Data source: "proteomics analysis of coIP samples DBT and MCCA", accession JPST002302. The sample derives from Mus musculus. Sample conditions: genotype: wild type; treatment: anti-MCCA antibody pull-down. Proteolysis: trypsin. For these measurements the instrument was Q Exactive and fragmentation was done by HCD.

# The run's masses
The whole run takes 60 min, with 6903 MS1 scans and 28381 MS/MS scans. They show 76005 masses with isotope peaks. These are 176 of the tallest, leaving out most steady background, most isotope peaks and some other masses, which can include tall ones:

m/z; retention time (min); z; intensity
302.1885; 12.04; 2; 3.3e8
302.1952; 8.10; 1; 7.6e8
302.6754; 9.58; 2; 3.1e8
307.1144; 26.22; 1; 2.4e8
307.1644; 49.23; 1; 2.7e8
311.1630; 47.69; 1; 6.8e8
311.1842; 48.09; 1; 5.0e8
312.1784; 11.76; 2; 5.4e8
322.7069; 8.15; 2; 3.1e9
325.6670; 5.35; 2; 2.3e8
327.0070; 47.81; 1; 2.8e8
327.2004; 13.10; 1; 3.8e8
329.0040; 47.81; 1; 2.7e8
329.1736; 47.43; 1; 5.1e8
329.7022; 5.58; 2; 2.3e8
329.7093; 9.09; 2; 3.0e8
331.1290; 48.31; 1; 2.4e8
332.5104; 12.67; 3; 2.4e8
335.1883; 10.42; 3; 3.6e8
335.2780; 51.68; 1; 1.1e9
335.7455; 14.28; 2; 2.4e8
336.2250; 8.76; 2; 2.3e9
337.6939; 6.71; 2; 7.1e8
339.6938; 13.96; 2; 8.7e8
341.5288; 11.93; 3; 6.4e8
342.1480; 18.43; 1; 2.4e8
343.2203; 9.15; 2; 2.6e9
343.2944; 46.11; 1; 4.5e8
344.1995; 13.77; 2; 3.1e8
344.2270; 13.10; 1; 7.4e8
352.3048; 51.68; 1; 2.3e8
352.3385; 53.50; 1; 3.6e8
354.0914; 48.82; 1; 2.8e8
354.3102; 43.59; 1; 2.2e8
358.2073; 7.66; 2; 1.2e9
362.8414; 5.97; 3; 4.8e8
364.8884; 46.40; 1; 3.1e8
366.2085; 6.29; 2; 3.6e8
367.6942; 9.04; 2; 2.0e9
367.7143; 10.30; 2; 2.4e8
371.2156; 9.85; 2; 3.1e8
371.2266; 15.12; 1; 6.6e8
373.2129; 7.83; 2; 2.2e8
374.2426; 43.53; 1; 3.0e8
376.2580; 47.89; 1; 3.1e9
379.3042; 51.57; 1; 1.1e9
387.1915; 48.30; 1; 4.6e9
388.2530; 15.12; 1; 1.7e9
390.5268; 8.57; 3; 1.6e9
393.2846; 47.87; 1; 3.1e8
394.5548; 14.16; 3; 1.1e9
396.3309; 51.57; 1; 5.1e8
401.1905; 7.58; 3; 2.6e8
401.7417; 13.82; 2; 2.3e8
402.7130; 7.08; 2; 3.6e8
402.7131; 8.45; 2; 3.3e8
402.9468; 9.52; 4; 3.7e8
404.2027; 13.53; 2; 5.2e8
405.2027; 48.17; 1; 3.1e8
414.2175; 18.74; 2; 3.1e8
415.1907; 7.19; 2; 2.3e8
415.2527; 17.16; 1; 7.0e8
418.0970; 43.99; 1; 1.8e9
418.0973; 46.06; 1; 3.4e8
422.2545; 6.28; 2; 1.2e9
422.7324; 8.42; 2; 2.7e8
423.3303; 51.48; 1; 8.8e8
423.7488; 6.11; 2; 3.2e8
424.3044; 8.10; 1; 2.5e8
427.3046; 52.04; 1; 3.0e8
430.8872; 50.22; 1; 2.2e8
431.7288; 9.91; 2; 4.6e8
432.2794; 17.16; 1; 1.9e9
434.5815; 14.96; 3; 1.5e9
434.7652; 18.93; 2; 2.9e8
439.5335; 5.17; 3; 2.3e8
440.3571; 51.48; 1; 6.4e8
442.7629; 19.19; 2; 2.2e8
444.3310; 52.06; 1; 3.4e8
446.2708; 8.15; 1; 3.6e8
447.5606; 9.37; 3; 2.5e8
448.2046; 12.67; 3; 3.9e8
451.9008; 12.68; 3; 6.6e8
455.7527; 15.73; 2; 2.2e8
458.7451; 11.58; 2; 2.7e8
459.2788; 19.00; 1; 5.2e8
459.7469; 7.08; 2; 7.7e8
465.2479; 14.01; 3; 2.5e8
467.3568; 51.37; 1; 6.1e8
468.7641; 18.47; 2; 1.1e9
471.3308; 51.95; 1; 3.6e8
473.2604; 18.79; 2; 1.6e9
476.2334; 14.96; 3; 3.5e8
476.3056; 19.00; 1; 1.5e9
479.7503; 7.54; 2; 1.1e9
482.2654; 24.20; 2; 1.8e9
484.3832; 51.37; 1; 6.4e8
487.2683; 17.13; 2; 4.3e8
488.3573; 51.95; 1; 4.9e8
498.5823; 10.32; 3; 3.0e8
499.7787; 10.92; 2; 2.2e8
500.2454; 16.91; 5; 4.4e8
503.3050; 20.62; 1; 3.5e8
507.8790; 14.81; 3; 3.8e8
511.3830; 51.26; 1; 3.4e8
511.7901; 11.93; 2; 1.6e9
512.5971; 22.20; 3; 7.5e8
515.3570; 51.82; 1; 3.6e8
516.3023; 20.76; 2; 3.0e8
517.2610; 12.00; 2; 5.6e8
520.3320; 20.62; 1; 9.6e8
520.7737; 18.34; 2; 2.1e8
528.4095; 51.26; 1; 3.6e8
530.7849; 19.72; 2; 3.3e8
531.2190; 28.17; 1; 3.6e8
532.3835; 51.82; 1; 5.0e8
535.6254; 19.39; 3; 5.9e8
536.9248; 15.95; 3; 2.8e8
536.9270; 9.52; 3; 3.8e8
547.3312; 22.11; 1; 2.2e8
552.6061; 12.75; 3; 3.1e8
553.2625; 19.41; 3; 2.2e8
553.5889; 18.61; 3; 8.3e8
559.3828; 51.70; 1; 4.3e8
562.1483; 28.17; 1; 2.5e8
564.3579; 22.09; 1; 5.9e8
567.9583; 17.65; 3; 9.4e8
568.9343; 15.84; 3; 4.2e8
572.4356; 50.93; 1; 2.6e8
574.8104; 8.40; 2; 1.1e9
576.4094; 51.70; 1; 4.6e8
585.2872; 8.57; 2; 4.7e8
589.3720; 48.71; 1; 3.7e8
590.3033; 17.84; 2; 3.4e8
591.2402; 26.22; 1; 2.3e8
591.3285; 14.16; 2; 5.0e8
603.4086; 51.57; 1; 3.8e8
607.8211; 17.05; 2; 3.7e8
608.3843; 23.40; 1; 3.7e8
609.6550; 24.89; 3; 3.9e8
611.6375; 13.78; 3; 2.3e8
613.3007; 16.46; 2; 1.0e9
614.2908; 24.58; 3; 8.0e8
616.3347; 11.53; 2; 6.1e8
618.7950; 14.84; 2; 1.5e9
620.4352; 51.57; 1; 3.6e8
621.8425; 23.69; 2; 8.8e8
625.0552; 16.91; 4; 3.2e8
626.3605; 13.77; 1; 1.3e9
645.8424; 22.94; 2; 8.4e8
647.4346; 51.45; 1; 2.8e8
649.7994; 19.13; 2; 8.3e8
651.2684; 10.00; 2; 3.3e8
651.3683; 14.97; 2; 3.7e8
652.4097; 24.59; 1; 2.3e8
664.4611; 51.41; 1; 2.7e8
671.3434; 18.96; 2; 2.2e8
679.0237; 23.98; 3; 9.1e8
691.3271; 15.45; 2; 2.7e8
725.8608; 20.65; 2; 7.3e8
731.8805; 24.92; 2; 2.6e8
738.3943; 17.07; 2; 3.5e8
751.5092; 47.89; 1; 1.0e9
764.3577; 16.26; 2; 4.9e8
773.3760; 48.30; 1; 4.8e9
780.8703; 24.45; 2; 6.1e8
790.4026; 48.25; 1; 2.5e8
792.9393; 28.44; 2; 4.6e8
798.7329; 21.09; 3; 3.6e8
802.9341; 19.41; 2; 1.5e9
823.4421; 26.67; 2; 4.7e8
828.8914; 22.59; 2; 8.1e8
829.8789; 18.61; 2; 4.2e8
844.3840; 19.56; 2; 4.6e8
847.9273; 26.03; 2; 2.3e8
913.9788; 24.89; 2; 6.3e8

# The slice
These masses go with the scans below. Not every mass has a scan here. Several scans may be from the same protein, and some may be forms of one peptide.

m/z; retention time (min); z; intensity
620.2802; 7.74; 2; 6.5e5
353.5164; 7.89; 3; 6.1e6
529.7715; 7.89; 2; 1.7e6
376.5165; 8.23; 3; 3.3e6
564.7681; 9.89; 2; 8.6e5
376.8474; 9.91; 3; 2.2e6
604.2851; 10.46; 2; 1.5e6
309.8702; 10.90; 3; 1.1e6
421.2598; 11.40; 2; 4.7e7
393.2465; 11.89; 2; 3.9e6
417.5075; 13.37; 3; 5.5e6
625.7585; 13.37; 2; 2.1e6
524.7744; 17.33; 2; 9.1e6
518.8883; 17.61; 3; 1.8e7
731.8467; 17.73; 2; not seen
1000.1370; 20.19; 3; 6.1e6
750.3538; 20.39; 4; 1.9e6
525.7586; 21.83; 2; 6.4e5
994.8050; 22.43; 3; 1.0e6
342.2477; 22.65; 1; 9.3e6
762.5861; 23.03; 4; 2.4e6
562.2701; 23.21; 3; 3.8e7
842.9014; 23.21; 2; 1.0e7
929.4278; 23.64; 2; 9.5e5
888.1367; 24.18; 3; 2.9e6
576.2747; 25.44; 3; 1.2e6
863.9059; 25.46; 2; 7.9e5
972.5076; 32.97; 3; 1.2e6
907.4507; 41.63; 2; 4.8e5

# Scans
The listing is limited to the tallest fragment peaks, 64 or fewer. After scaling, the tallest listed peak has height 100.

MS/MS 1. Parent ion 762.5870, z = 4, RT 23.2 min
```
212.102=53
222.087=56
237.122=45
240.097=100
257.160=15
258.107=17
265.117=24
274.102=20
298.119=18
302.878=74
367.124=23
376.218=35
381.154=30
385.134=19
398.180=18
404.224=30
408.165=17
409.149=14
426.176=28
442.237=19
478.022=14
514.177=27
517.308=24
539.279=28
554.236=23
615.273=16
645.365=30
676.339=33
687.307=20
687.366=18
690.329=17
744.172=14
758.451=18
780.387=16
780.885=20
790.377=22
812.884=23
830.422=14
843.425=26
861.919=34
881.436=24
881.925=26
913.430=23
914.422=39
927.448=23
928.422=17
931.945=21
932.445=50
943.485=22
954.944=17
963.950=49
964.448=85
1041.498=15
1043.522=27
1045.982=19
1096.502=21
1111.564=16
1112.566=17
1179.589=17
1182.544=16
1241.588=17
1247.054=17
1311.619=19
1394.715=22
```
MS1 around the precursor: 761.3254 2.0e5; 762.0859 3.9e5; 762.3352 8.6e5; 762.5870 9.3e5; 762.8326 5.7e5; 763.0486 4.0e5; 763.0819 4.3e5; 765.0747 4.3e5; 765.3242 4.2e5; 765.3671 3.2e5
Call: SRWQEGN[Deamidated]VFSC[Carbamidomethyl]SVMHEALHN[Deamidated]HYTQK - less likely, 25% or SRWQ[Deamidated]EGNVFSC[Carbamidomethyl]SVMHEALHN[Deamidated]HYTQK - less likely, 15% or SRWQEGN[Deamidated]VFSC[Carbamidomethyl]SVMHEALHNHYTQK as its M+1 isotope - less likely, 10% or SRWQ[Deamidated]EGN[Deamidated]VFSC[Carbamidomethyl]SVMHEALHNHYTQK - less likely, 5%
Source protein: Anti-lox-1 15C4 heavy chain (A0A097PUG1), if the peptide is right
Identified fragments, assuming the first: 376.218 = y3, 676.339 = y5, 539.279 = y4, 1241.588 = y10, 928.422 = y7, 1041.498 = y8, 257.160 = y2-18

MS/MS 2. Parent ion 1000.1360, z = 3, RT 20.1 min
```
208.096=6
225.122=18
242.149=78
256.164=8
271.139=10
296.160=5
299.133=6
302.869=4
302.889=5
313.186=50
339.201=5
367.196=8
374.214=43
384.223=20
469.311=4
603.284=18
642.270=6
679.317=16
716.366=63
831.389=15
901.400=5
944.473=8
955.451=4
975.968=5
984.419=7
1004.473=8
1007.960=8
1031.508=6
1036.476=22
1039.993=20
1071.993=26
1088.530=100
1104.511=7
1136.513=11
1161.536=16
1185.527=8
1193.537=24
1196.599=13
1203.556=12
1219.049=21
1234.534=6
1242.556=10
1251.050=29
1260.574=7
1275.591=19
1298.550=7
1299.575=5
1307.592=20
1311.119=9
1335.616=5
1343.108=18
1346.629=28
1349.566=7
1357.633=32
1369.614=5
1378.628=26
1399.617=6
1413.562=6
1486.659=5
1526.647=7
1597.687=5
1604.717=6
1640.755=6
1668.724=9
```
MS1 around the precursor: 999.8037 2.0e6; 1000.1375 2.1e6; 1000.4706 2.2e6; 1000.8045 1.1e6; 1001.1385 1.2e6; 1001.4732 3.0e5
Call: LQAALDNEAGGRPAM[Oxidation]EPGN[Deamidated]GSLDLGGDAAGR as its M+1 isotope - highly likely, 90%
Source protein: Heterogeneous nuclear ribonucleoprotein U (Hnrnpu, Q8VEK3)
Identified fragments: 1088.530 = y12, 242.149 = b2, 716.366 = y8, 313.186 = b3, 374.214 = y4, 1357.633 = y15, 1251.050 = y26^2+, 1346.629 = y29-64^2+, 1071.993 = y23^2+, 1378.628 = y29^2+, 1193.537 = y25^2+, 1036.476 = y22^2+, 1219.049 = y26-64^2+, 1307.592 = y27^2+, 1039.993 = y23-64^2+, 384.223 = b4, 1275.591 = y27-64^2+, 1343.108 = y28^2+, 225.122 = b2-17, 603.284 = y7, 679.317 = y15^2+, 1161.536 = y25-64^2+, 831.389 = y9, 1196.599 = b12, 1203.556 = y13, 1136.513 = y24^2+, 271.139 = int QAA, 1242.556 = y14-18, 256.164 = int AAL, 367.196 = b4-17, 944.473 = y10, 1004.473 = y22-64^2+, 1007.960 = y21^2+, 1104.511 = y24-64^2+, 1260.574 = y14, 1640.755 = b16, 1031.508 = y11, 975.968 = y21-64^2+, 901.400 = y19^2+, 1369.614 = y29-18^2+, 1486.659 = y16, 296.160 = b3-17

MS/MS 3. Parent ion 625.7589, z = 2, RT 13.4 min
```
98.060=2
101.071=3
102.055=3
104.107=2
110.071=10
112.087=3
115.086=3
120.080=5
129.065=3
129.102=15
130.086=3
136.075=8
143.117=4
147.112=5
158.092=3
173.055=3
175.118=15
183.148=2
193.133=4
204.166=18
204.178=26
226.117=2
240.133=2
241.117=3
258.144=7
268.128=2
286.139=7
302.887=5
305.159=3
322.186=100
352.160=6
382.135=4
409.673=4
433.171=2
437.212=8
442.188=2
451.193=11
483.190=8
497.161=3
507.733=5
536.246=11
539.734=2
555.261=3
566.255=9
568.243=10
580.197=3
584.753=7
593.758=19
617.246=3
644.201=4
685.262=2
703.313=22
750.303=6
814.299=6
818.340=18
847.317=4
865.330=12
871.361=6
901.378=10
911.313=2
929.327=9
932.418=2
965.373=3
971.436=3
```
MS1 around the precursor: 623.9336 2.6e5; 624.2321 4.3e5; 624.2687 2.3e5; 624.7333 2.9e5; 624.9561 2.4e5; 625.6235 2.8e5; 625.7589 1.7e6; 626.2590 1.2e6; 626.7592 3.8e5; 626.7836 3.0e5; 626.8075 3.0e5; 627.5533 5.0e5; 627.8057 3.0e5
Call: N[Deamidated]GLM[Oxidation]DHEDFR - almost certain, 99%
Source protein: Alpha-actinin-2 (Actn2, Q9JI91)
Identified fragments: 322.186 = y2, 703.313 = y5, 593.758 = precursor-64^2+, 818.340 = y6, 175.118 = y1, 865.330 = b8-64, 451.193 = y7-64^2+, 536.246 = y9-64^2+, 901.378 = y7-64, 568.243 = y9^2+, 110.071 = Imm-H, 929.327 = b8, 566.255 = y4, 437.212 = y3, 483.190 = y7^2+, 286.139 = b3, 258.144 = a3, 814.299 = b7, 750.303 = b7-64, 352.160 = y5^2+, 120.080 = Imm-F, 507.733 = y8-64^2+, 409.673 = y6^2+, 382.135 = int DHE, 305.159 = y2-17, 497.161 = int DHED, 158.092 = y1-17, 173.055 = b2, 617.246 = precursor-17^2+, 112.087 = Imm-R-17, 965.373 = y7, 102.055 = Imm-E, 911.313 = b8-18, 268.128 = b3-18, 433.171 = b4, 539.734 = y8^2+, 685.262 = b6

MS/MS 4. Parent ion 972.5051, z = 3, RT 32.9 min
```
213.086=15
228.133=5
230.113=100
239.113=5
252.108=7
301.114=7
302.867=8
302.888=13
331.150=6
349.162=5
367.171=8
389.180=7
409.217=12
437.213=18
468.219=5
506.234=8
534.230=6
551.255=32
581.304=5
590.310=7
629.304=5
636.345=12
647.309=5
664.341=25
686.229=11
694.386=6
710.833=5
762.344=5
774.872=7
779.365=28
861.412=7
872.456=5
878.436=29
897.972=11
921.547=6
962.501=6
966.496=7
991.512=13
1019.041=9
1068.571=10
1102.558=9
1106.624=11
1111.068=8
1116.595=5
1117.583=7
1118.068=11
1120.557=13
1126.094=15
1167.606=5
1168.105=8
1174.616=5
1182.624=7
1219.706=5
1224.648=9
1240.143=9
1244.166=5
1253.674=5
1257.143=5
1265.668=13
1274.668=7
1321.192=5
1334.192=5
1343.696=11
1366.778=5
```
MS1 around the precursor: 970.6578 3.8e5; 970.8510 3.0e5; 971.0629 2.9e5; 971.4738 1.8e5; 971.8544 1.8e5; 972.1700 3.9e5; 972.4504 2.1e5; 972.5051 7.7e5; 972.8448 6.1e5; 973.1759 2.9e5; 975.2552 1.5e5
Call: LGEHNIN[Deamidated]VLEGNEQFIDAANIIKHPK as its M+1 isotope - highly likely, 90%
Source protein: trypsin (Try10, Q792Z1)
Identified fragments: 551.255 = b5, 878.436 = b8, 779.365 = b7, 664.341 = b6, 437.213 = b4, 1126.094 = y20^2+, 991.512 = b9, 1120.557 = b10, 409.217 = a4, 636.345 = a6, 1106.624 = y10, 897.972 = y16^2+, 1068.571 = y19^2+, 1102.558 = b10-18, 1019.041 = y18^2+, 774.872 = b14^2+, 966.496 = precursor-17^3+, 252.108 = int HN, 1117.583 = y20-17^2+, 1182.624 = y21^2+, 861.412 = b8-17, 301.114 = int EGN, 534.230 = b5-17, 962.501 = y17^2+, 1219.706 = y11, 872.456 = y23^3+, 1366.778 = y12, 647.309 = b6-17, 228.133 = int NI, 762.344 = b7-17, 710.833 = b13^2+

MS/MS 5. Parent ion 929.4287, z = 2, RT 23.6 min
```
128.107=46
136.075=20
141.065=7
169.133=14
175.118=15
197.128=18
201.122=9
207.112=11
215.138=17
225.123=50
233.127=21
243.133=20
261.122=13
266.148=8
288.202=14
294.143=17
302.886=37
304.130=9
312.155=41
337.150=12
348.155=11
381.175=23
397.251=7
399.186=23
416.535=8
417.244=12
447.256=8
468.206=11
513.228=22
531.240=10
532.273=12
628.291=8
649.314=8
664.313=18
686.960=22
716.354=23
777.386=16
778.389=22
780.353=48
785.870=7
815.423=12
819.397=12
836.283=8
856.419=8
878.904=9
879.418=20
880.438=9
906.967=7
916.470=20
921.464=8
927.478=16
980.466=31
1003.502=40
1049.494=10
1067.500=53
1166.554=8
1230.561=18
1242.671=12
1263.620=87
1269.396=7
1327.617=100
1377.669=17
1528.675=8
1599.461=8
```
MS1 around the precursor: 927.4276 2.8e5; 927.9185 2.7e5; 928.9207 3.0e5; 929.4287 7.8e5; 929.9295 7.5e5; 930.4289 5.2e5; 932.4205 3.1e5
Call: [Acetyl]-ISSSNPYSTVTM[Oxidation]DELR - highly likely, 90%
Source protein: Alpha-actinin-2 (Actn2, Q9JI91)
Identified fragments: 1327.617 = y11, 1263.620 = y11-64, 1067.500 = y9, 225.123 = b2-18, 780.353 = y6, 128.107 = a1, 312.155 = b3-18, 1003.502 = y9-64, 980.466 = y8, 716.354 = y6-64, 399.186 = b4-18, 513.228 = b5-18, 233.127 = int PY-28, 916.470 = y8-64, 879.418 = y7, 136.075 = Imm-Y, 243.133 = b2, 1230.561 = y10, 664.313 = y11^2+, 215.138 = a2, 175.118 = y1, 288.202 = y2, 261.122 = int PY, 532.273 = y4, 815.423 = y7-64, 417.244 = y3, 348.155 = int PYS, 1049.494 = y9-18, 531.240 = b5, 201.122 = int TV, 628.291 = b6, 649.314 = int PYSTVT, 1528.675 = y13

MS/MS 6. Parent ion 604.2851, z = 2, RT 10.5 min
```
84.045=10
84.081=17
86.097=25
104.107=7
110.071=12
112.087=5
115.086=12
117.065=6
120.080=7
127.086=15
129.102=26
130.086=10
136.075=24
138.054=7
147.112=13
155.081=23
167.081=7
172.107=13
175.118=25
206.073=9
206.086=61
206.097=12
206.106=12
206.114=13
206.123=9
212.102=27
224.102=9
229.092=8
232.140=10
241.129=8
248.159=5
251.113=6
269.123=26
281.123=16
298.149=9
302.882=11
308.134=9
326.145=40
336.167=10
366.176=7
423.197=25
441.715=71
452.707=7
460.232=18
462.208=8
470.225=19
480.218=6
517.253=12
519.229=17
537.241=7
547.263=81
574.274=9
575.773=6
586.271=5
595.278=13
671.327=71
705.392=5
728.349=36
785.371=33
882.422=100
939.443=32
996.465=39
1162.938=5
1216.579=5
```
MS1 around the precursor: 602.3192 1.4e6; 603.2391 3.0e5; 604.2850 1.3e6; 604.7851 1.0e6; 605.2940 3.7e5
Call: GGPGGPGGPGGPMGR - almost certain, 99%
Source protein: RNA-binding protein EWS (Ewsr1, Q61545)
Identified fragments: 882.422 = y10, 547.263 = y13^2+, 671.327 = y7, 441.715 = y10^2+, 326.145 = b5, 996.465 = y12, 728.349 = y8, 785.371 = y9, 939.443 = y11, 212.102 = b3, 269.123 = b4, 175.118 = y1, 423.197 = b6, 155.081 = int GP, 470.225 = y11^2+, 460.232 = y4, 519.229 = b8-18, 127.086 = int GP-28, 595.278 = precursor-18^2+, 517.253 = y5, 232.140 = y2, 336.167 = y7^2+, 308.134 = b5-18, 574.274 = y6, 298.149 = a5, 241.129 = a4, 462.208 = b7-18, 366.176 = int PGGPG, 537.241 = b8, 575.773 = y14^2+, 251.113 = b4-18, 480.218 = b7, 112.087 = Imm-R-17

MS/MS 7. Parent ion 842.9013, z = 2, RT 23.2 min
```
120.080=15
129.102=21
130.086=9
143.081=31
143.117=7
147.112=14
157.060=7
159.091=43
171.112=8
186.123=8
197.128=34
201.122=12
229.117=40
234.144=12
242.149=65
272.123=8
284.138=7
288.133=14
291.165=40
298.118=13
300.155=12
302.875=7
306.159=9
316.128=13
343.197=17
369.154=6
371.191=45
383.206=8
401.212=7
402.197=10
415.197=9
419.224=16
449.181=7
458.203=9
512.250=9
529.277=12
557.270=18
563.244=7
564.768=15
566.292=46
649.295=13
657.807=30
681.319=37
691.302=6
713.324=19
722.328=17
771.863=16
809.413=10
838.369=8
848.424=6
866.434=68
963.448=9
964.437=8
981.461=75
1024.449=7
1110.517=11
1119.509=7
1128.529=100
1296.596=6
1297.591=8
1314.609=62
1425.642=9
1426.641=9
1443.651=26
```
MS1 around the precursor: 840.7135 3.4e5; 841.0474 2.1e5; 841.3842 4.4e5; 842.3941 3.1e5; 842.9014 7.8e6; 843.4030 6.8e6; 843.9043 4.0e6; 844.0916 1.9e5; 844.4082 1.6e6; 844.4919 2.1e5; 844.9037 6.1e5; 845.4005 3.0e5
Call: AAVEWFDGKDFQGSK - almost certain, 99%
Source protein: RNA-binding protein EWS (Ewsr1, Q61545)
Identified fragments: 1128.529 = y10, 981.461 = y9, 866.434 = y8, 242.149 = b3, 1314.609 = y11, 566.292 = y5, 371.191 = b4, 159.091 = Imm-W, 229.117 = int VE, 291.165 = y3, 681.319 = y6, 143.081 = b2, 657.807 = y11^2+, 1443.651 = y12, 129.102 = y1-18, 713.324 = y12-18^2+, 557.270 = b5, 722.328 = y12^2+, 343.197 = a4, 771.863 = y13^2+, 419.224 = y4, 120.080 = Imm-F, 564.768 = y10^2+, 147.112 = y1, 288.133 = int EW-28, 316.128 = int EW, 649.295 = y11-17^2+, 298.118 = int EW-18, 300.155 = int AVE, 234.144 = y2, 529.277 = a5, 201.122 = int VE-28, 1110.517 = y10-18, 402.197 = y4-17, 809.413 = y7, 1426.641 = y12-18 13C, 1425.642 = y12-18, 415.197 = int VEW, 963.448 = y9-18, 130.086 = y1-17, 171.112 = int AV, 186.123 = int GK, 964.437 = y9-17, 1297.591 = y11-17, 143.117 = int AV-28, 401.212 = y4-18, 449.181 = int WFD, 1119.509 = b10, 1296.596 = y11-18, 848.424 = y8-18

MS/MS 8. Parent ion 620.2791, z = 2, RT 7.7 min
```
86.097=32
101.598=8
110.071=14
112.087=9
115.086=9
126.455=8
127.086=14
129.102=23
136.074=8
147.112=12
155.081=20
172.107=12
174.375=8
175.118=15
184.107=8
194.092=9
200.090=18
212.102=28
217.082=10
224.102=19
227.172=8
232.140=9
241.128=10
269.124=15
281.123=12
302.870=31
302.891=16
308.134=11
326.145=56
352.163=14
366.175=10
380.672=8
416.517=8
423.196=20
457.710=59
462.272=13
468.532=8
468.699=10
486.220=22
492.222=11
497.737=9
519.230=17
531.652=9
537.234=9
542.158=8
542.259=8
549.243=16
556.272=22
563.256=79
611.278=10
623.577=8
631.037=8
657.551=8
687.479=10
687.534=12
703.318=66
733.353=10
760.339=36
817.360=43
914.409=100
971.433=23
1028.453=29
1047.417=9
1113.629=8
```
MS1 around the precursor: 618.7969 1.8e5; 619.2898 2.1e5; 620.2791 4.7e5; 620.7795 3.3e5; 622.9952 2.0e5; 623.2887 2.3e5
Relative to scan 6, this peptide measures about 31.99 Da heavier. Recurring here: scan 6's b3, b4, b5, b6, b8, y1 and y2. Shifted by that mass, divided by the ion's charge: that scan's y4 to 492.222, y5 to 549.243, y7 to 703.318, y7^2+ to 352.163, y8 to 760.339.
Call: GGPGGPGGPGGPM[Dioxidation]GR - highly likely, 85%
Source protein: RNA-binding protein EWS (Ewsr1, Q61545)
Identified fragments: 914.409 = y10, 563.256 = y13^2+, 703.318 = y7, 457.710 = y10^2+, 326.145 = b5, 817.360 = y9, 760.339 = y8, 1028.453 = y12, 212.102 = b3, 971.433 = y11, 486.220 = y11^2+, 423.196 = b6, 155.081 = int GP, 519.230 = b8-18, 549.243 = y5, 269.124 = b4, 175.118 = y1, 127.086 = int GP-28, 352.163 = y7^2+, 308.134 = b5-18, 492.222 = y4, 611.278 = precursor-18^2+, 241.128 = a4, 366.175 = int PGGPG, 112.087 = Imm-R-17, 232.140 = y2, 194.092 = b3-18, 537.234 = b8, 380.672 = y8^2+, 184.107 = a3

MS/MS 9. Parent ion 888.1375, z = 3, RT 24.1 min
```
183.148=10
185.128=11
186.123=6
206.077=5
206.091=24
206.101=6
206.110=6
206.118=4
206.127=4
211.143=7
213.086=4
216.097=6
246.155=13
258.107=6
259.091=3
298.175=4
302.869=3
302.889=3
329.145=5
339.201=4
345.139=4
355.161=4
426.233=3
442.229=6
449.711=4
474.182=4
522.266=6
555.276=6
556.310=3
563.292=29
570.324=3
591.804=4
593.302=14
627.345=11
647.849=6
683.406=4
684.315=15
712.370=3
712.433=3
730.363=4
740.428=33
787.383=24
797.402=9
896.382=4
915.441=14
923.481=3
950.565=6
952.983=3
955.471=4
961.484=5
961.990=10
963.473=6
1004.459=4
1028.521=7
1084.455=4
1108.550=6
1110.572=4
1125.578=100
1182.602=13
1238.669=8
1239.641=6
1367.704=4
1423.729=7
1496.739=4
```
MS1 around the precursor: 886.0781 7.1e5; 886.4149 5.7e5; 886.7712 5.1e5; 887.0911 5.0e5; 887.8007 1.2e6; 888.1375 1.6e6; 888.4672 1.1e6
Call: not identified

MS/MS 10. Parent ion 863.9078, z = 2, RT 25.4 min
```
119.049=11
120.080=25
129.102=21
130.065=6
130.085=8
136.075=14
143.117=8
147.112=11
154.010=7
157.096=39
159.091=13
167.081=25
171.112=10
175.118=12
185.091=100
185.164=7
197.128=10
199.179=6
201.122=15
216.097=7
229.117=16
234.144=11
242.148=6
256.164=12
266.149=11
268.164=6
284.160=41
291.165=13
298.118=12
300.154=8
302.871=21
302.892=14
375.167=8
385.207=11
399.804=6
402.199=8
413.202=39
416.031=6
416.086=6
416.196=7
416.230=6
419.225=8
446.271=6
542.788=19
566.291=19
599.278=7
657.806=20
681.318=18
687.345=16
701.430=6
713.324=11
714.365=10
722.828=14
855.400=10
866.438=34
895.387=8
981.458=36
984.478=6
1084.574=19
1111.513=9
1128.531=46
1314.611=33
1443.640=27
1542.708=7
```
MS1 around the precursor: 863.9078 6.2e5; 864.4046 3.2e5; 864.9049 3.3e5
Relative to scan 7, this peptide measures about 42.01 Da heavier. Recurring here: scan 7's y5, y6, y8, y9, y10, y11, y11^2+ and y12. Moved by the same mass: scan 7's b2 to 185.091, b3 to 284.160, b4 to 413.202, b5 to 599.278.
Call: [Acetyl]-AAVEWFDGKDFQGSK - highly likely, 90%
Source protein: RNA-binding protein EWS (Ewsr1, Q61545)
Identified fragments: 185.091 = b2, 1128.531 = y10, 284.160 = b3, 157.096 = a2, 413.202 = b4, 981.458 = y9, 866.438 = y8, 1314.611 = y11, 1443.640 = y12, 120.080 = Imm-F, 167.081 = b2-18, 129.102 = y1-18, 657.806 = y11^2+, 566.291 = y5, 681.318 = y6, 229.117 = int VE, 201.122 = int VE-28, 291.165 = y3, 159.091 = Imm-W, 256.164 = a3, 266.149 = b3-18, 234.144 = y2, 713.324 = y12-18^2+, 147.112 = y1, 385.207 = a4, 171.112 = int AV, 855.400 = precursor-17^2+, 1111.513 = y10-17, 419.225 = y4, 143.117 = int AV-28, 130.085 = y1-17, 300.154 = int AVE, 402.199 = y4-17, 1542.708 = y13, 599.278 = b5

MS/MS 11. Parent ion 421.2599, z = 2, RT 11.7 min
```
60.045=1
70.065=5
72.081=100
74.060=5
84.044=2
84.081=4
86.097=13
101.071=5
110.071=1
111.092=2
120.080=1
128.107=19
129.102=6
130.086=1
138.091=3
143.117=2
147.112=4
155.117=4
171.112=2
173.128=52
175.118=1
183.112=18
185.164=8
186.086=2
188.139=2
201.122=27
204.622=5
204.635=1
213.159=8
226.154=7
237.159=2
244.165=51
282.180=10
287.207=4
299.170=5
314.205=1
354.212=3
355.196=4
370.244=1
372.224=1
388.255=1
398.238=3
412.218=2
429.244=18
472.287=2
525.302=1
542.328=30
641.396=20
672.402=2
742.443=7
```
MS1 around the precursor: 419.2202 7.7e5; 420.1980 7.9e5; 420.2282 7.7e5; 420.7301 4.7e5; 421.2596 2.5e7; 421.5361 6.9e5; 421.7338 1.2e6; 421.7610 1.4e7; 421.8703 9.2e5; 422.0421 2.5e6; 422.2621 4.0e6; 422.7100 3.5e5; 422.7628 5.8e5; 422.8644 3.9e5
Call: no peptide assigned

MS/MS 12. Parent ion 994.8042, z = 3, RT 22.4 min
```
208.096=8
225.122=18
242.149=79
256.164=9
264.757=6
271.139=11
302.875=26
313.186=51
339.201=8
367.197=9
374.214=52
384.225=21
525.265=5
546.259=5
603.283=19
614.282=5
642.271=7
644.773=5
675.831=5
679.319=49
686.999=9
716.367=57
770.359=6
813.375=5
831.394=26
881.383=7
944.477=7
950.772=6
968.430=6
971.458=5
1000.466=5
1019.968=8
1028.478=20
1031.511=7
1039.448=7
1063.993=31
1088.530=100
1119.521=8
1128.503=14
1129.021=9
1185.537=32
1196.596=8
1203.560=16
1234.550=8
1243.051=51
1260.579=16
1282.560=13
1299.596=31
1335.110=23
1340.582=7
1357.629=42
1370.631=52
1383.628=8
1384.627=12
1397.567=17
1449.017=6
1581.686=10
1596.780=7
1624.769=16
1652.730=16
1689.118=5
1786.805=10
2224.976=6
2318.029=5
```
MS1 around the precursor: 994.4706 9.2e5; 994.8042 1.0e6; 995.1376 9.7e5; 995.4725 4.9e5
Call: LQAALDNEAGGRPAMEPGN[Deamidated]GSLDLGGDAAGR as its M+1 isotope - highly likely, 90%
Source protein: Heterogeneous nuclear ribonucleoprotein U (Hnrnpu, Q8VEK3)
Identified fragments: 1088.530 = y12, 242.149 = b2, 716.367 = y8, 1370.631 = y29^2+, 374.214 = y4, 313.186 = b3, 1243.051 = y26^2+, 679.319 = y15^2+, 1357.629 = y15, 1185.537 = y25^2+, 1299.596 = y27^2+, 1063.993 = y23^2+, 831.394 = y9, 1335.110 = y28^2+, 384.225 = b4, 1028.478 = y22^2+, 603.283 = y7, 225.122 = b2-17, 1203.560 = y13, 1624.769 = b16, 1260.579 = y14, 271.139 = int QAA, 367.197 = b4-17, 256.164 = int AAL, 1196.596 = b12, 1019.968 = y22-17^2+, 1596.780 = a16, 944.477 = y10, 1031.511 = y11, 971.458 = y20^2+, 546.259 = y6

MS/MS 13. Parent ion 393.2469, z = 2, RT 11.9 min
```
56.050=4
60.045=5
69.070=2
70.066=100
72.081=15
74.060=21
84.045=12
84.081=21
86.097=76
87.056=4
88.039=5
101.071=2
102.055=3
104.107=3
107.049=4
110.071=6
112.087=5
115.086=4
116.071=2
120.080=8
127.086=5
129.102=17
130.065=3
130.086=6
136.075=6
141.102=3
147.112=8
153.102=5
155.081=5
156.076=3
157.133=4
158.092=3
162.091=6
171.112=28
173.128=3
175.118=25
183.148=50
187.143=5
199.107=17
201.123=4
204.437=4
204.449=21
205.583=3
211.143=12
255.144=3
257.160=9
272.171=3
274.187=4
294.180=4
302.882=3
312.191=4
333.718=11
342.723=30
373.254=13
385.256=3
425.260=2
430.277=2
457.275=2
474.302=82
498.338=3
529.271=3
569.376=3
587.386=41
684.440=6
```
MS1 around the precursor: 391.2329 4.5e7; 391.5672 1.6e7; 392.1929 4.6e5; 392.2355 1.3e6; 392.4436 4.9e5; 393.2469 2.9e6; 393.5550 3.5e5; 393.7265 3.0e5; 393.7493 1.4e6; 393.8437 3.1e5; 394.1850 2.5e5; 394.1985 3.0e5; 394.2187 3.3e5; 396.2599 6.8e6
Call: TPITVVR - almost certain, 99%
Source protein: Gelsolin (Gsn, P13020)
Identified fragments: 70.066 = Imm-P, 474.302 = y4, 86.097 = Imm-L/I, 183.148 = int PI-28, 587.386 = y5, 342.723 = y6^2+, 171.112 = a2, 175.118 = y1, 74.060 = a1, 199.107 = b2, 72.081 = Imm-V, 373.254 = y3, 211.143 = int PI, 333.718 = y6-18^2+, 257.160 = y2-17, 684.440 = y6, 112.087 = Imm-R-17, 312.191 = b3, 274.187 = y2, 294.180 = b3-18, 201.123 = int TV, 158.092 = y1-17, 569.376 = y5-18, 173.128 = int TV-28, 457.275 = y4-17

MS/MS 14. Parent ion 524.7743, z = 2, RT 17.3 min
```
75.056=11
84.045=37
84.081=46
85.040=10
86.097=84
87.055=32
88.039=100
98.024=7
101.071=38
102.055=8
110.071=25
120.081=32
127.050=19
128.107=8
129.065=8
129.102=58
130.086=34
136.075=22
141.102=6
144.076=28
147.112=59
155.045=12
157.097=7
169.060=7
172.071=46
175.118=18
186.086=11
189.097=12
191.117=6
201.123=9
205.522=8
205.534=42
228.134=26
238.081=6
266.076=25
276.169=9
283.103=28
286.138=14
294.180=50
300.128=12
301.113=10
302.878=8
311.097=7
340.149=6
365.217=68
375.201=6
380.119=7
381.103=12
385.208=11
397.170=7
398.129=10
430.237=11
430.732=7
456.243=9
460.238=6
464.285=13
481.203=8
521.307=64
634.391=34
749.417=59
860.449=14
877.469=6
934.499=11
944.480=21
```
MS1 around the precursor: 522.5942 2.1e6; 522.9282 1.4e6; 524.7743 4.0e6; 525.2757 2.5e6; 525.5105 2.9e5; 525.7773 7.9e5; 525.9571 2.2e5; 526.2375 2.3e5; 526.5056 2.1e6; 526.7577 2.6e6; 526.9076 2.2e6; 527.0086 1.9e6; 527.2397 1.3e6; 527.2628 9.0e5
Call: NGQDLGVAFK - almost certain, 99%
Source protein: Heterogeneous nuclear ribonucleoprotein U (Hnrnpu, Q8VEK3)
Identified fragments: 88.039 = Imm-D, 86.097 = Imm-L/I, 365.217 = y3, 521.307 = y5, 147.112 = y1, 749.417 = y7, 129.102 = y1-18, 294.180 = y2, 84.081 = Imm-K-17, 172.071 = b2, 101.071 = Imm-Q, 84.045 = Imm-Q-17, 634.391 = y6, 130.086 = y1-17, 87.055 = a1, 120.081 = Imm-F, 283.103 = b3-17, 144.076 = a2, 228.134 = int GVA, 286.138 = int DLG, 860.449 = y8-17, 464.285 = y4, 300.128 = b3, 155.045 = b2-17, 186.086 = int GQ, 430.237 = y8-18^2+, 934.499 = y9, 385.208 = int DLGV, 398.129 = b4-17, 301.113 = int GQD, 276.169 = y2-18, 157.097 = int GV, 430.732 = y8-17^2+, 877.469 = y8, 375.201 = int GVAF

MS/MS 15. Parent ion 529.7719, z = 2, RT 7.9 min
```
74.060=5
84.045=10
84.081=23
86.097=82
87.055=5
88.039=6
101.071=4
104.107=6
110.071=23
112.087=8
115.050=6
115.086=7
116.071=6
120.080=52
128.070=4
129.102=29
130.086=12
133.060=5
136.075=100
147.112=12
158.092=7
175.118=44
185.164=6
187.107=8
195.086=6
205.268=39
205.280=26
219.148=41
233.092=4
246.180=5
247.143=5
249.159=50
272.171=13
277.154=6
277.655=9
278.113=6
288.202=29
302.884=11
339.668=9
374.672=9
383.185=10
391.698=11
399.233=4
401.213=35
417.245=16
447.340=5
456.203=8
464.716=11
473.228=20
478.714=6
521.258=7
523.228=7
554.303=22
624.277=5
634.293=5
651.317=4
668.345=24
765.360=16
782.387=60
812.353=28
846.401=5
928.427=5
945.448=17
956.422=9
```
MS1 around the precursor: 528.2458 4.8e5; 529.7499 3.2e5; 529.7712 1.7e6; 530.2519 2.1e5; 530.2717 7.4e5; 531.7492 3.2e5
Call: LYNNHEIR - almost certain, 99%
Source protein: Heterogeneous nuclear ribonucleoprotein Q (Syncrip, Q7TMK9)
Identified fragments: 136.075 = Imm-Y, 86.097 = Imm-L/I, 782.387 = y6, 249.159 = a2, 175.118 = y1, 288.202 = y2, 668.345 = y5, 110.071 = Imm-H, 554.303 = y4, 473.228 = y7^2+, 945.448 = y7, 417.245 = y3, 765.360 = y6-17, 391.698 = y6^2+, 464.716 = y7-17^2+, 84.045 = Imm-E-18, 383.185 = y6-17^2+, 277.655 = y4^2+, 112.087 = Imm-R-17, 158.092 = y1-17, 521.258 = precursor-17^2+, 277.154 = b2, 278.113 = int YN, 928.427 = y7-17, 87.055 = Imm-N, 651.317 = y5-17, 399.233 = y3-18

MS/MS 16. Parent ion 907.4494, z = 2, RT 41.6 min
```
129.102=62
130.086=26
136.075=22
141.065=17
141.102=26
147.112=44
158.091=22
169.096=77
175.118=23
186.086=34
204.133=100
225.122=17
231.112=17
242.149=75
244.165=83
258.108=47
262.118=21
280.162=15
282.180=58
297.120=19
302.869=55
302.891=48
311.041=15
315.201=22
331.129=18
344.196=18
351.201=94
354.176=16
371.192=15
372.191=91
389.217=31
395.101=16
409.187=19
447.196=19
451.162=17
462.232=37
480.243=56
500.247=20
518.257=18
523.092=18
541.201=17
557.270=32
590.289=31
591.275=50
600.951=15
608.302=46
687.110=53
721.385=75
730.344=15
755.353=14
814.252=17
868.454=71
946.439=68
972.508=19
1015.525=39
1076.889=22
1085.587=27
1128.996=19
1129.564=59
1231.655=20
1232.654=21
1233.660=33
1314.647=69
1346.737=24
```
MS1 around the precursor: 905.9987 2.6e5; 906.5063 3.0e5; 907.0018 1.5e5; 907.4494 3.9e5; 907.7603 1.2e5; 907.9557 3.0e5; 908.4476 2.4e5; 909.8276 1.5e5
Call: [Gln->pyro-Glu]-QFLQGQNFFLQEFGK - almost certain, 98%
Source protein: Alpha-mannosidase 2C1 (Man2c1, Q91W89)
Identified fragments: 204.133 = y2, 351.201 = y3, 372.191 = b3, 721.385 = y6, 242.149 = int LQ, 868.454 = y7, 1314.647 = y11, 946.439 = b8, 129.102 = y1-18, 1129.564 = y9, 480.243 = y4, 591.275 = y5-17, 258.108 = int QE, 608.302 = y5, 147.112 = y1, 1015.525 = y8, 462.232 = y4-18, 186.086 = int QG, 557.270 = b5, 590.289 = y5-18, 389.217 = int FLQ, 130.086 = y1-17, 158.091 = int QG-28, 262.118 = int NF, 500.247 = b4, 447.196 = int GQNF, 409.187 = int NFF, 344.196 = a3, 518.257 = int FLQE, 231.112 = a2, 354.176 = b3-18, 371.192 = int LQE

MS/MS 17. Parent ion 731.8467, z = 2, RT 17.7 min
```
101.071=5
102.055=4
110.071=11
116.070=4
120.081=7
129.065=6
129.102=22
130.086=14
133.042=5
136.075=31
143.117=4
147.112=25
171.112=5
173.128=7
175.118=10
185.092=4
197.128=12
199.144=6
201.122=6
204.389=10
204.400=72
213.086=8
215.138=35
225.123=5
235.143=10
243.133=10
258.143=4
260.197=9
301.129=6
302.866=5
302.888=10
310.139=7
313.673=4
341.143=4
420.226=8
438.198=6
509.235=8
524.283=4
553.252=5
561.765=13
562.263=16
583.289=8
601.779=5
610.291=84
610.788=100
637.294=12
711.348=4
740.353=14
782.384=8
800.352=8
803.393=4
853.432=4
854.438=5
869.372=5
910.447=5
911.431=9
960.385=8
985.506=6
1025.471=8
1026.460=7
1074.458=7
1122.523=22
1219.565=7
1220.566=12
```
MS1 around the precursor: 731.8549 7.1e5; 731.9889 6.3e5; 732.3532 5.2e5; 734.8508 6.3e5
Call: ELPPDQAQYC[Carbamidomethyl]IK as its M+1 isotope - about even, 45%
Source protein: Alpha-actinin-2 (Actn2, Q9JI91), if the peptide is right
Identified fragments: 610.788 = y10^2+ 13C, 610.291 = y10^2+, 215.138 = a2, 136.075 = Imm-Y, 147.112 = y1, 1122.523 = y9, 129.102 = y1-18, 562.263 = y9^2+ 13C, 130.086 = y1-17, 561.765 = y9^2+, 1220.566 = y10 13C, 637.294 = int PPDQAQ, 243.133 = b2, 260.197 = y2, 782.384 = y6, 1025.471 = y8, 583.289 = y4, 420.226 = y3, 509.235 = int PPDQA, 310.139 = int PPD, 1219.565 = y10, 438.198 = int PPDQ, 601.779 = y10-17^2+, 225.123 = b2-18, 553.252 = y9-17^2+, 133.042 = Imm-C(cam), 910.447 = y7, 101.071 = Imm-Q, 102.055 = a1, 341.143 = int PDQ, 711.348 = y5

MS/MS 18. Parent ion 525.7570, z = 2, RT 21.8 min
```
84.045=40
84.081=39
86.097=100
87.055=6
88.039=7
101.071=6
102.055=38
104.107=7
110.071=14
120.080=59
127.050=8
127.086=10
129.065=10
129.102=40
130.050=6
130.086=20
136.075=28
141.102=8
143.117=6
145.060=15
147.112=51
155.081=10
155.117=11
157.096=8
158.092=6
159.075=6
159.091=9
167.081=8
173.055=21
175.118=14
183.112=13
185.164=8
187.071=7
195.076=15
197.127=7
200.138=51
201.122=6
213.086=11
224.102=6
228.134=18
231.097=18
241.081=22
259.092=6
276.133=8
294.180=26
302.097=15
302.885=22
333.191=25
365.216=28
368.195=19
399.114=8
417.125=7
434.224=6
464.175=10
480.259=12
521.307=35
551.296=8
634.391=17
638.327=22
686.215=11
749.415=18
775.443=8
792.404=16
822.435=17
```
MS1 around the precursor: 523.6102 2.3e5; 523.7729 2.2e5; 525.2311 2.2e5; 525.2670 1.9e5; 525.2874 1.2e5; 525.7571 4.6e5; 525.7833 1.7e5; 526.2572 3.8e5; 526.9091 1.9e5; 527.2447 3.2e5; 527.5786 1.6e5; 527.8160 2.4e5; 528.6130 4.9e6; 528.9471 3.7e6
Compared with scan 14, this peptide measures about 1.97 Da heavier. The peaks in common include that scan's y1, y2, y3, y5, y6 and y7. Shifted by that mass: that scan's b3 to 302.097.
Call: N[Deamidated]GQ[Deamidated]DLGVAFK - almost certain, 98%
Source protein: Heterogeneous nuclear ribonucleoprotein U (Hnrnpu, Q8VEK3)
Identified fragments: 86.097 = Imm-L/I, 120.080 = Imm-F, 147.112 = y1, 129.102 = y1-18, 84.081 = Imm-K-17, 521.307 = y5, 365.216 = y3, 294.180 = y2, 173.055 = b2, 130.086 = y1-17, 228.134 = int GVA, 749.415 = y7, 634.391 = y6, 145.060 = a2, 302.097 = b3, 399.114 = b4-18, 88.039 = a1, 417.125 = b4

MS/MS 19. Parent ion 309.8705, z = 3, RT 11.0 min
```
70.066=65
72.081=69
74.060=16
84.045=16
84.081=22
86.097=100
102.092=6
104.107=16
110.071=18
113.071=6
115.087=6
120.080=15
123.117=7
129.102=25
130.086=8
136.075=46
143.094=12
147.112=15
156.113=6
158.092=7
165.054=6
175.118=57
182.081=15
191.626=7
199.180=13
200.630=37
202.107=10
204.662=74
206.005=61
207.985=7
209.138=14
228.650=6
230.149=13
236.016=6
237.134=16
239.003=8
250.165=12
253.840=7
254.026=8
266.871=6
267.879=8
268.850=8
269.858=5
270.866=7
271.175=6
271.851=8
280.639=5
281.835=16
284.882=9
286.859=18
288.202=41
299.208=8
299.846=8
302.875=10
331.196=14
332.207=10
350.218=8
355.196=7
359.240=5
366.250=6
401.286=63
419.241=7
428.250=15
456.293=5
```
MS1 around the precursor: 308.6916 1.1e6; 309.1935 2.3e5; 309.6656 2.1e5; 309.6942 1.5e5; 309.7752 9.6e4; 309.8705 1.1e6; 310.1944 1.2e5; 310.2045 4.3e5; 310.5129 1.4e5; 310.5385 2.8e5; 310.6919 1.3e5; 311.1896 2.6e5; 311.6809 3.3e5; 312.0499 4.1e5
Call: TKTPVLIR - almost certain, 98%
Source protein: Isoleucine--tRNA ligase, mitochondrial (Iars2, Q8BIJ6)
Identified fragments: 86.097 = Imm-L/I, 72.081 = Imm-V, 70.066 = Imm-P, 401.286 = y3, 175.118 = y1, 288.202 = y2, 84.081 = Imm-K-17, 74.060 = a1, 428.250 = b4, 331.196 = b3, 230.149 = b2, 299.208 = y5^2+, 158.092 = y1-17, 271.175 = y2-17

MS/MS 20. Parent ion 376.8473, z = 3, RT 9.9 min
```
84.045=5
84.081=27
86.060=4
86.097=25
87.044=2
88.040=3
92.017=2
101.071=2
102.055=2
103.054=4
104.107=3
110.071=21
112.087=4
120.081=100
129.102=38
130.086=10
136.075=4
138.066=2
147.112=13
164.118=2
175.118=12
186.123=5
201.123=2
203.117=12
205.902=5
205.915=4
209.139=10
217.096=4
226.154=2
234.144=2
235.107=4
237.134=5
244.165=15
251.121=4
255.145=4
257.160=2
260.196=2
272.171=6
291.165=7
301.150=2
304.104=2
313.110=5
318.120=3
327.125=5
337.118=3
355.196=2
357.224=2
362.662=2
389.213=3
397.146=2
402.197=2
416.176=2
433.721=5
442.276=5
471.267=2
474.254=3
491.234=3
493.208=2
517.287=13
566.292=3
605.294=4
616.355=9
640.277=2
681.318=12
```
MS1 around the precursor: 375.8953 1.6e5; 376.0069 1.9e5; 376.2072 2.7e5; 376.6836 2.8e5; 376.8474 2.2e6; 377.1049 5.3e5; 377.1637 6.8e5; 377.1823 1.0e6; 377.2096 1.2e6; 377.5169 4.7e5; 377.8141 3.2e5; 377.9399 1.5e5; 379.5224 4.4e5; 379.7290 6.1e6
Relative to scan 7, the neutral mass is about 556.27 Da lighter. Recurring here: that scan's y1, y2, y3, y5 and y6.
Call: FDGKDFQGSK - almost certain, 98%
Source protein: RNA-binding protein EWS (Ewsr1, Q61545)
Identified fragments: 120.081 = Imm-F, 129.102 = y1-18, 84.081 = Imm-K-17, 147.112 = y1, 681.318 = y6, 130.086 = y1-17, 291.165 = y3, 84.045 = Imm-Q-17, 433.721 = y8^2+, 235.107 = a2, 566.292 = y5, 491.234 = y9^2+, 88.040 = Imm-D, 301.150 = int DGK, 416.176 = int DGKD, 101.071 = Imm-Q, 402.197 = y4-17, 234.144 = y2

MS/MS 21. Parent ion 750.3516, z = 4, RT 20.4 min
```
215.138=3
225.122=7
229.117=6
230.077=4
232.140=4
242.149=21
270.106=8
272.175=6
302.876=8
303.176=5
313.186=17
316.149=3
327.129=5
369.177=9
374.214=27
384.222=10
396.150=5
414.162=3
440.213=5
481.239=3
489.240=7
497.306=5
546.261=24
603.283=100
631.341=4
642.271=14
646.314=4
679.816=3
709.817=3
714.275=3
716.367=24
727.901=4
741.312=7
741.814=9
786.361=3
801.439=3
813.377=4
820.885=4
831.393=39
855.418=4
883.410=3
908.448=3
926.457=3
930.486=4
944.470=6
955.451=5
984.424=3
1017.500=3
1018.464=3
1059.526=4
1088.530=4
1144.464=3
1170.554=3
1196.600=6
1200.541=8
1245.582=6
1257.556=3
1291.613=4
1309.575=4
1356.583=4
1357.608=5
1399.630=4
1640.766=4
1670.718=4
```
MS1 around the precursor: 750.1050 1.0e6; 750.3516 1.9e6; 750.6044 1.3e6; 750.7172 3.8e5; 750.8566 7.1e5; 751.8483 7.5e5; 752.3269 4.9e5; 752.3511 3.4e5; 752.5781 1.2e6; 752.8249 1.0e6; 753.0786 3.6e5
Call: LQAALDNEAGGRPAM[Oxidation]EPGN[Deamidated]GSLDLGGDAAGR as its M+1 isotope - highly likely, 85%
Source protein: Heterogeneous nuclear ribonucleoprotein U (Hnrnpu, Q8VEK3)
Identified fragments: 603.283 = y7, 831.393 = y9, 374.214 = y4, 546.261 = y6, 716.367 = y8, 242.149 = b2, 313.186 = b3, 384.222 = b4, 270.106 = int PGN[Deamidated], 489.240 = y5, 225.122 = b2-17, 1196.600 = b12, 229.117 = int LD, 944.470 = y10, 497.306 = b5, 303.176 = y3, 327.129 = int PGN[Deamidated]G, 1088.530 = y12, 813.377 = y9-18, 1640.766 = b16, 820.885 = b16^2+, 232.140 = y2, 230.077 = int DN, 855.418 = b8, 316.149 = int SLD, 414.162 = int PGN[Deamidated]GS, 908.448 = b9-18, 1018.464 = b21-18^2+, 926.457 = b9

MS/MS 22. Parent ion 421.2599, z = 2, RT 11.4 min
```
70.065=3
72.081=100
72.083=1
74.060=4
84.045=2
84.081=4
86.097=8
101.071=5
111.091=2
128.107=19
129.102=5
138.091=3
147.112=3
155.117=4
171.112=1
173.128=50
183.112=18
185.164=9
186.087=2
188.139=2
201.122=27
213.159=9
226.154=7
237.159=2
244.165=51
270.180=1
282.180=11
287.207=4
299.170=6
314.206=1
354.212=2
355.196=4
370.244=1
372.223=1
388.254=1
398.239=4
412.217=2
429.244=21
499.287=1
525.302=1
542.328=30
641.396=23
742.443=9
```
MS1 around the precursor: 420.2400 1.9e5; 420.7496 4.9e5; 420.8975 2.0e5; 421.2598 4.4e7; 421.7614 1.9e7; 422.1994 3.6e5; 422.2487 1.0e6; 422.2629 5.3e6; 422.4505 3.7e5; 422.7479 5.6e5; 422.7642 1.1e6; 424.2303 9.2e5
Call: unidentified

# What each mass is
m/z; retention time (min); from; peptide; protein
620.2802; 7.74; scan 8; GGPGGPGGPGGPM[Dioxidation]GR; Ewsr1
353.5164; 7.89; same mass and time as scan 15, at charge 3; LYNNHEIR; Syncrip
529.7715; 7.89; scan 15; LYNNHEIR; Syncrip
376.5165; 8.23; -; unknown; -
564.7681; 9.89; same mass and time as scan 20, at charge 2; FDGKDFQGSK; Ewsr1
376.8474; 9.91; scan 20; FDGKDFQGSK; Ewsr1
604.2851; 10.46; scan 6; GGPGGPGGPGGPMGR; Ewsr1
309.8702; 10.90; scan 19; TKTPVLIR; Iars2
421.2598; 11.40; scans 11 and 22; unknown; -
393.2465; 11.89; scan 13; TPITVVR; Gsn
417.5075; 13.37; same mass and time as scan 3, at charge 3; N[Deamidated]GLM[Oxidation]DHEDFR; Actn2
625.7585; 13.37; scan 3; N[Deamidated]GLM[Oxidation]DHEDFR; Actn2
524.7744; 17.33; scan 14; NGQDLGVAFK; Hnrnpu
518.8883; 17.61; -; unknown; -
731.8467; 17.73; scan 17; ELPPDQAQYC[Carbamidomethyl]IK as its M+1 isotope (only a guess); Actn2, if the peptide is right
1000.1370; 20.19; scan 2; LQAALDNEAGGRPAM[Oxidation]EPGN[Deamidated]GSLDLGGDAAGR as its M+1 isotope; Hnrnpu
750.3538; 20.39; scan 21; LQAALDNEAGGRPAM[Oxidation]EPGN[Deamidated]GSLDLGGDAAGR as its M+1 isotope; Hnrnpu
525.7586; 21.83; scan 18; N[Deamidated]GQ[Deamidated]DLGVAFK; Hnrnpu
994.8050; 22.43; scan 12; LQAALDNEAGGRPAMEPGN[Deamidated]GSLDLGGDAAGR as its M+1 isotope; Hnrnpu
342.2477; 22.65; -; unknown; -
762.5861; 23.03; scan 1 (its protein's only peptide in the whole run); SRWQEGN[Deamidated]VFSC[Carbamidomethyl]SVMHEALHN[Deamidated]HYTQK (only a guess); Anti-lox-1 15C4 heavy chain (A0A097PUG1), if the peptide is right (rests on one peptide)
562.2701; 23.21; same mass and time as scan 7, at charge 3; AAVEWFDGKDFQGSK; Ewsr1
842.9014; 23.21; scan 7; AAVEWFDGKDFQGSK; Ewsr1
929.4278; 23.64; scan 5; [Acetyl]-ISSSNPYSTVTM[Oxidation]DELR; Actn2
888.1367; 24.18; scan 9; unknown; -
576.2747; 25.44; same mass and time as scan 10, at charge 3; [Acetyl]-AAVEWFDGKDFQGSK; Ewsr1
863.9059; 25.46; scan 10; [Acetyl]-AAVEWFDGKDFQGSK; Ewsr1
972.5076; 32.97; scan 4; LGEHNIN[Deamidated]VLEGNEQFIDAANIIKHPK as its M+1 isotope; Try10
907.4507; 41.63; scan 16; [Gln->pyro-Glu]-QFLQGQNFFLQEFGK; Man2c1

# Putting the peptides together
- Scans 2, 12, 14, 18 and 21: 2 peptides of Heterogeneous nuclear ribonucleoprotein U (Hnrnpu, Q8VEK3). These scans cover residues 38-68 and 400-409 of its 800 residues.
- Scans 3 and 5: 2 peptides of Alpha-actinin-2 (Actn2, Q9JI91). These scans cover residues 593-608 and 770-779 of its 894 residues. Scan 17 may belong here too.
- Scans 6, 7, 8, 10 and 20: 3 peptides of RNA-binding protein EWS (Ewsr1, Q61545). These scans cover residues 424-438 and 471-485 of its 655 residues.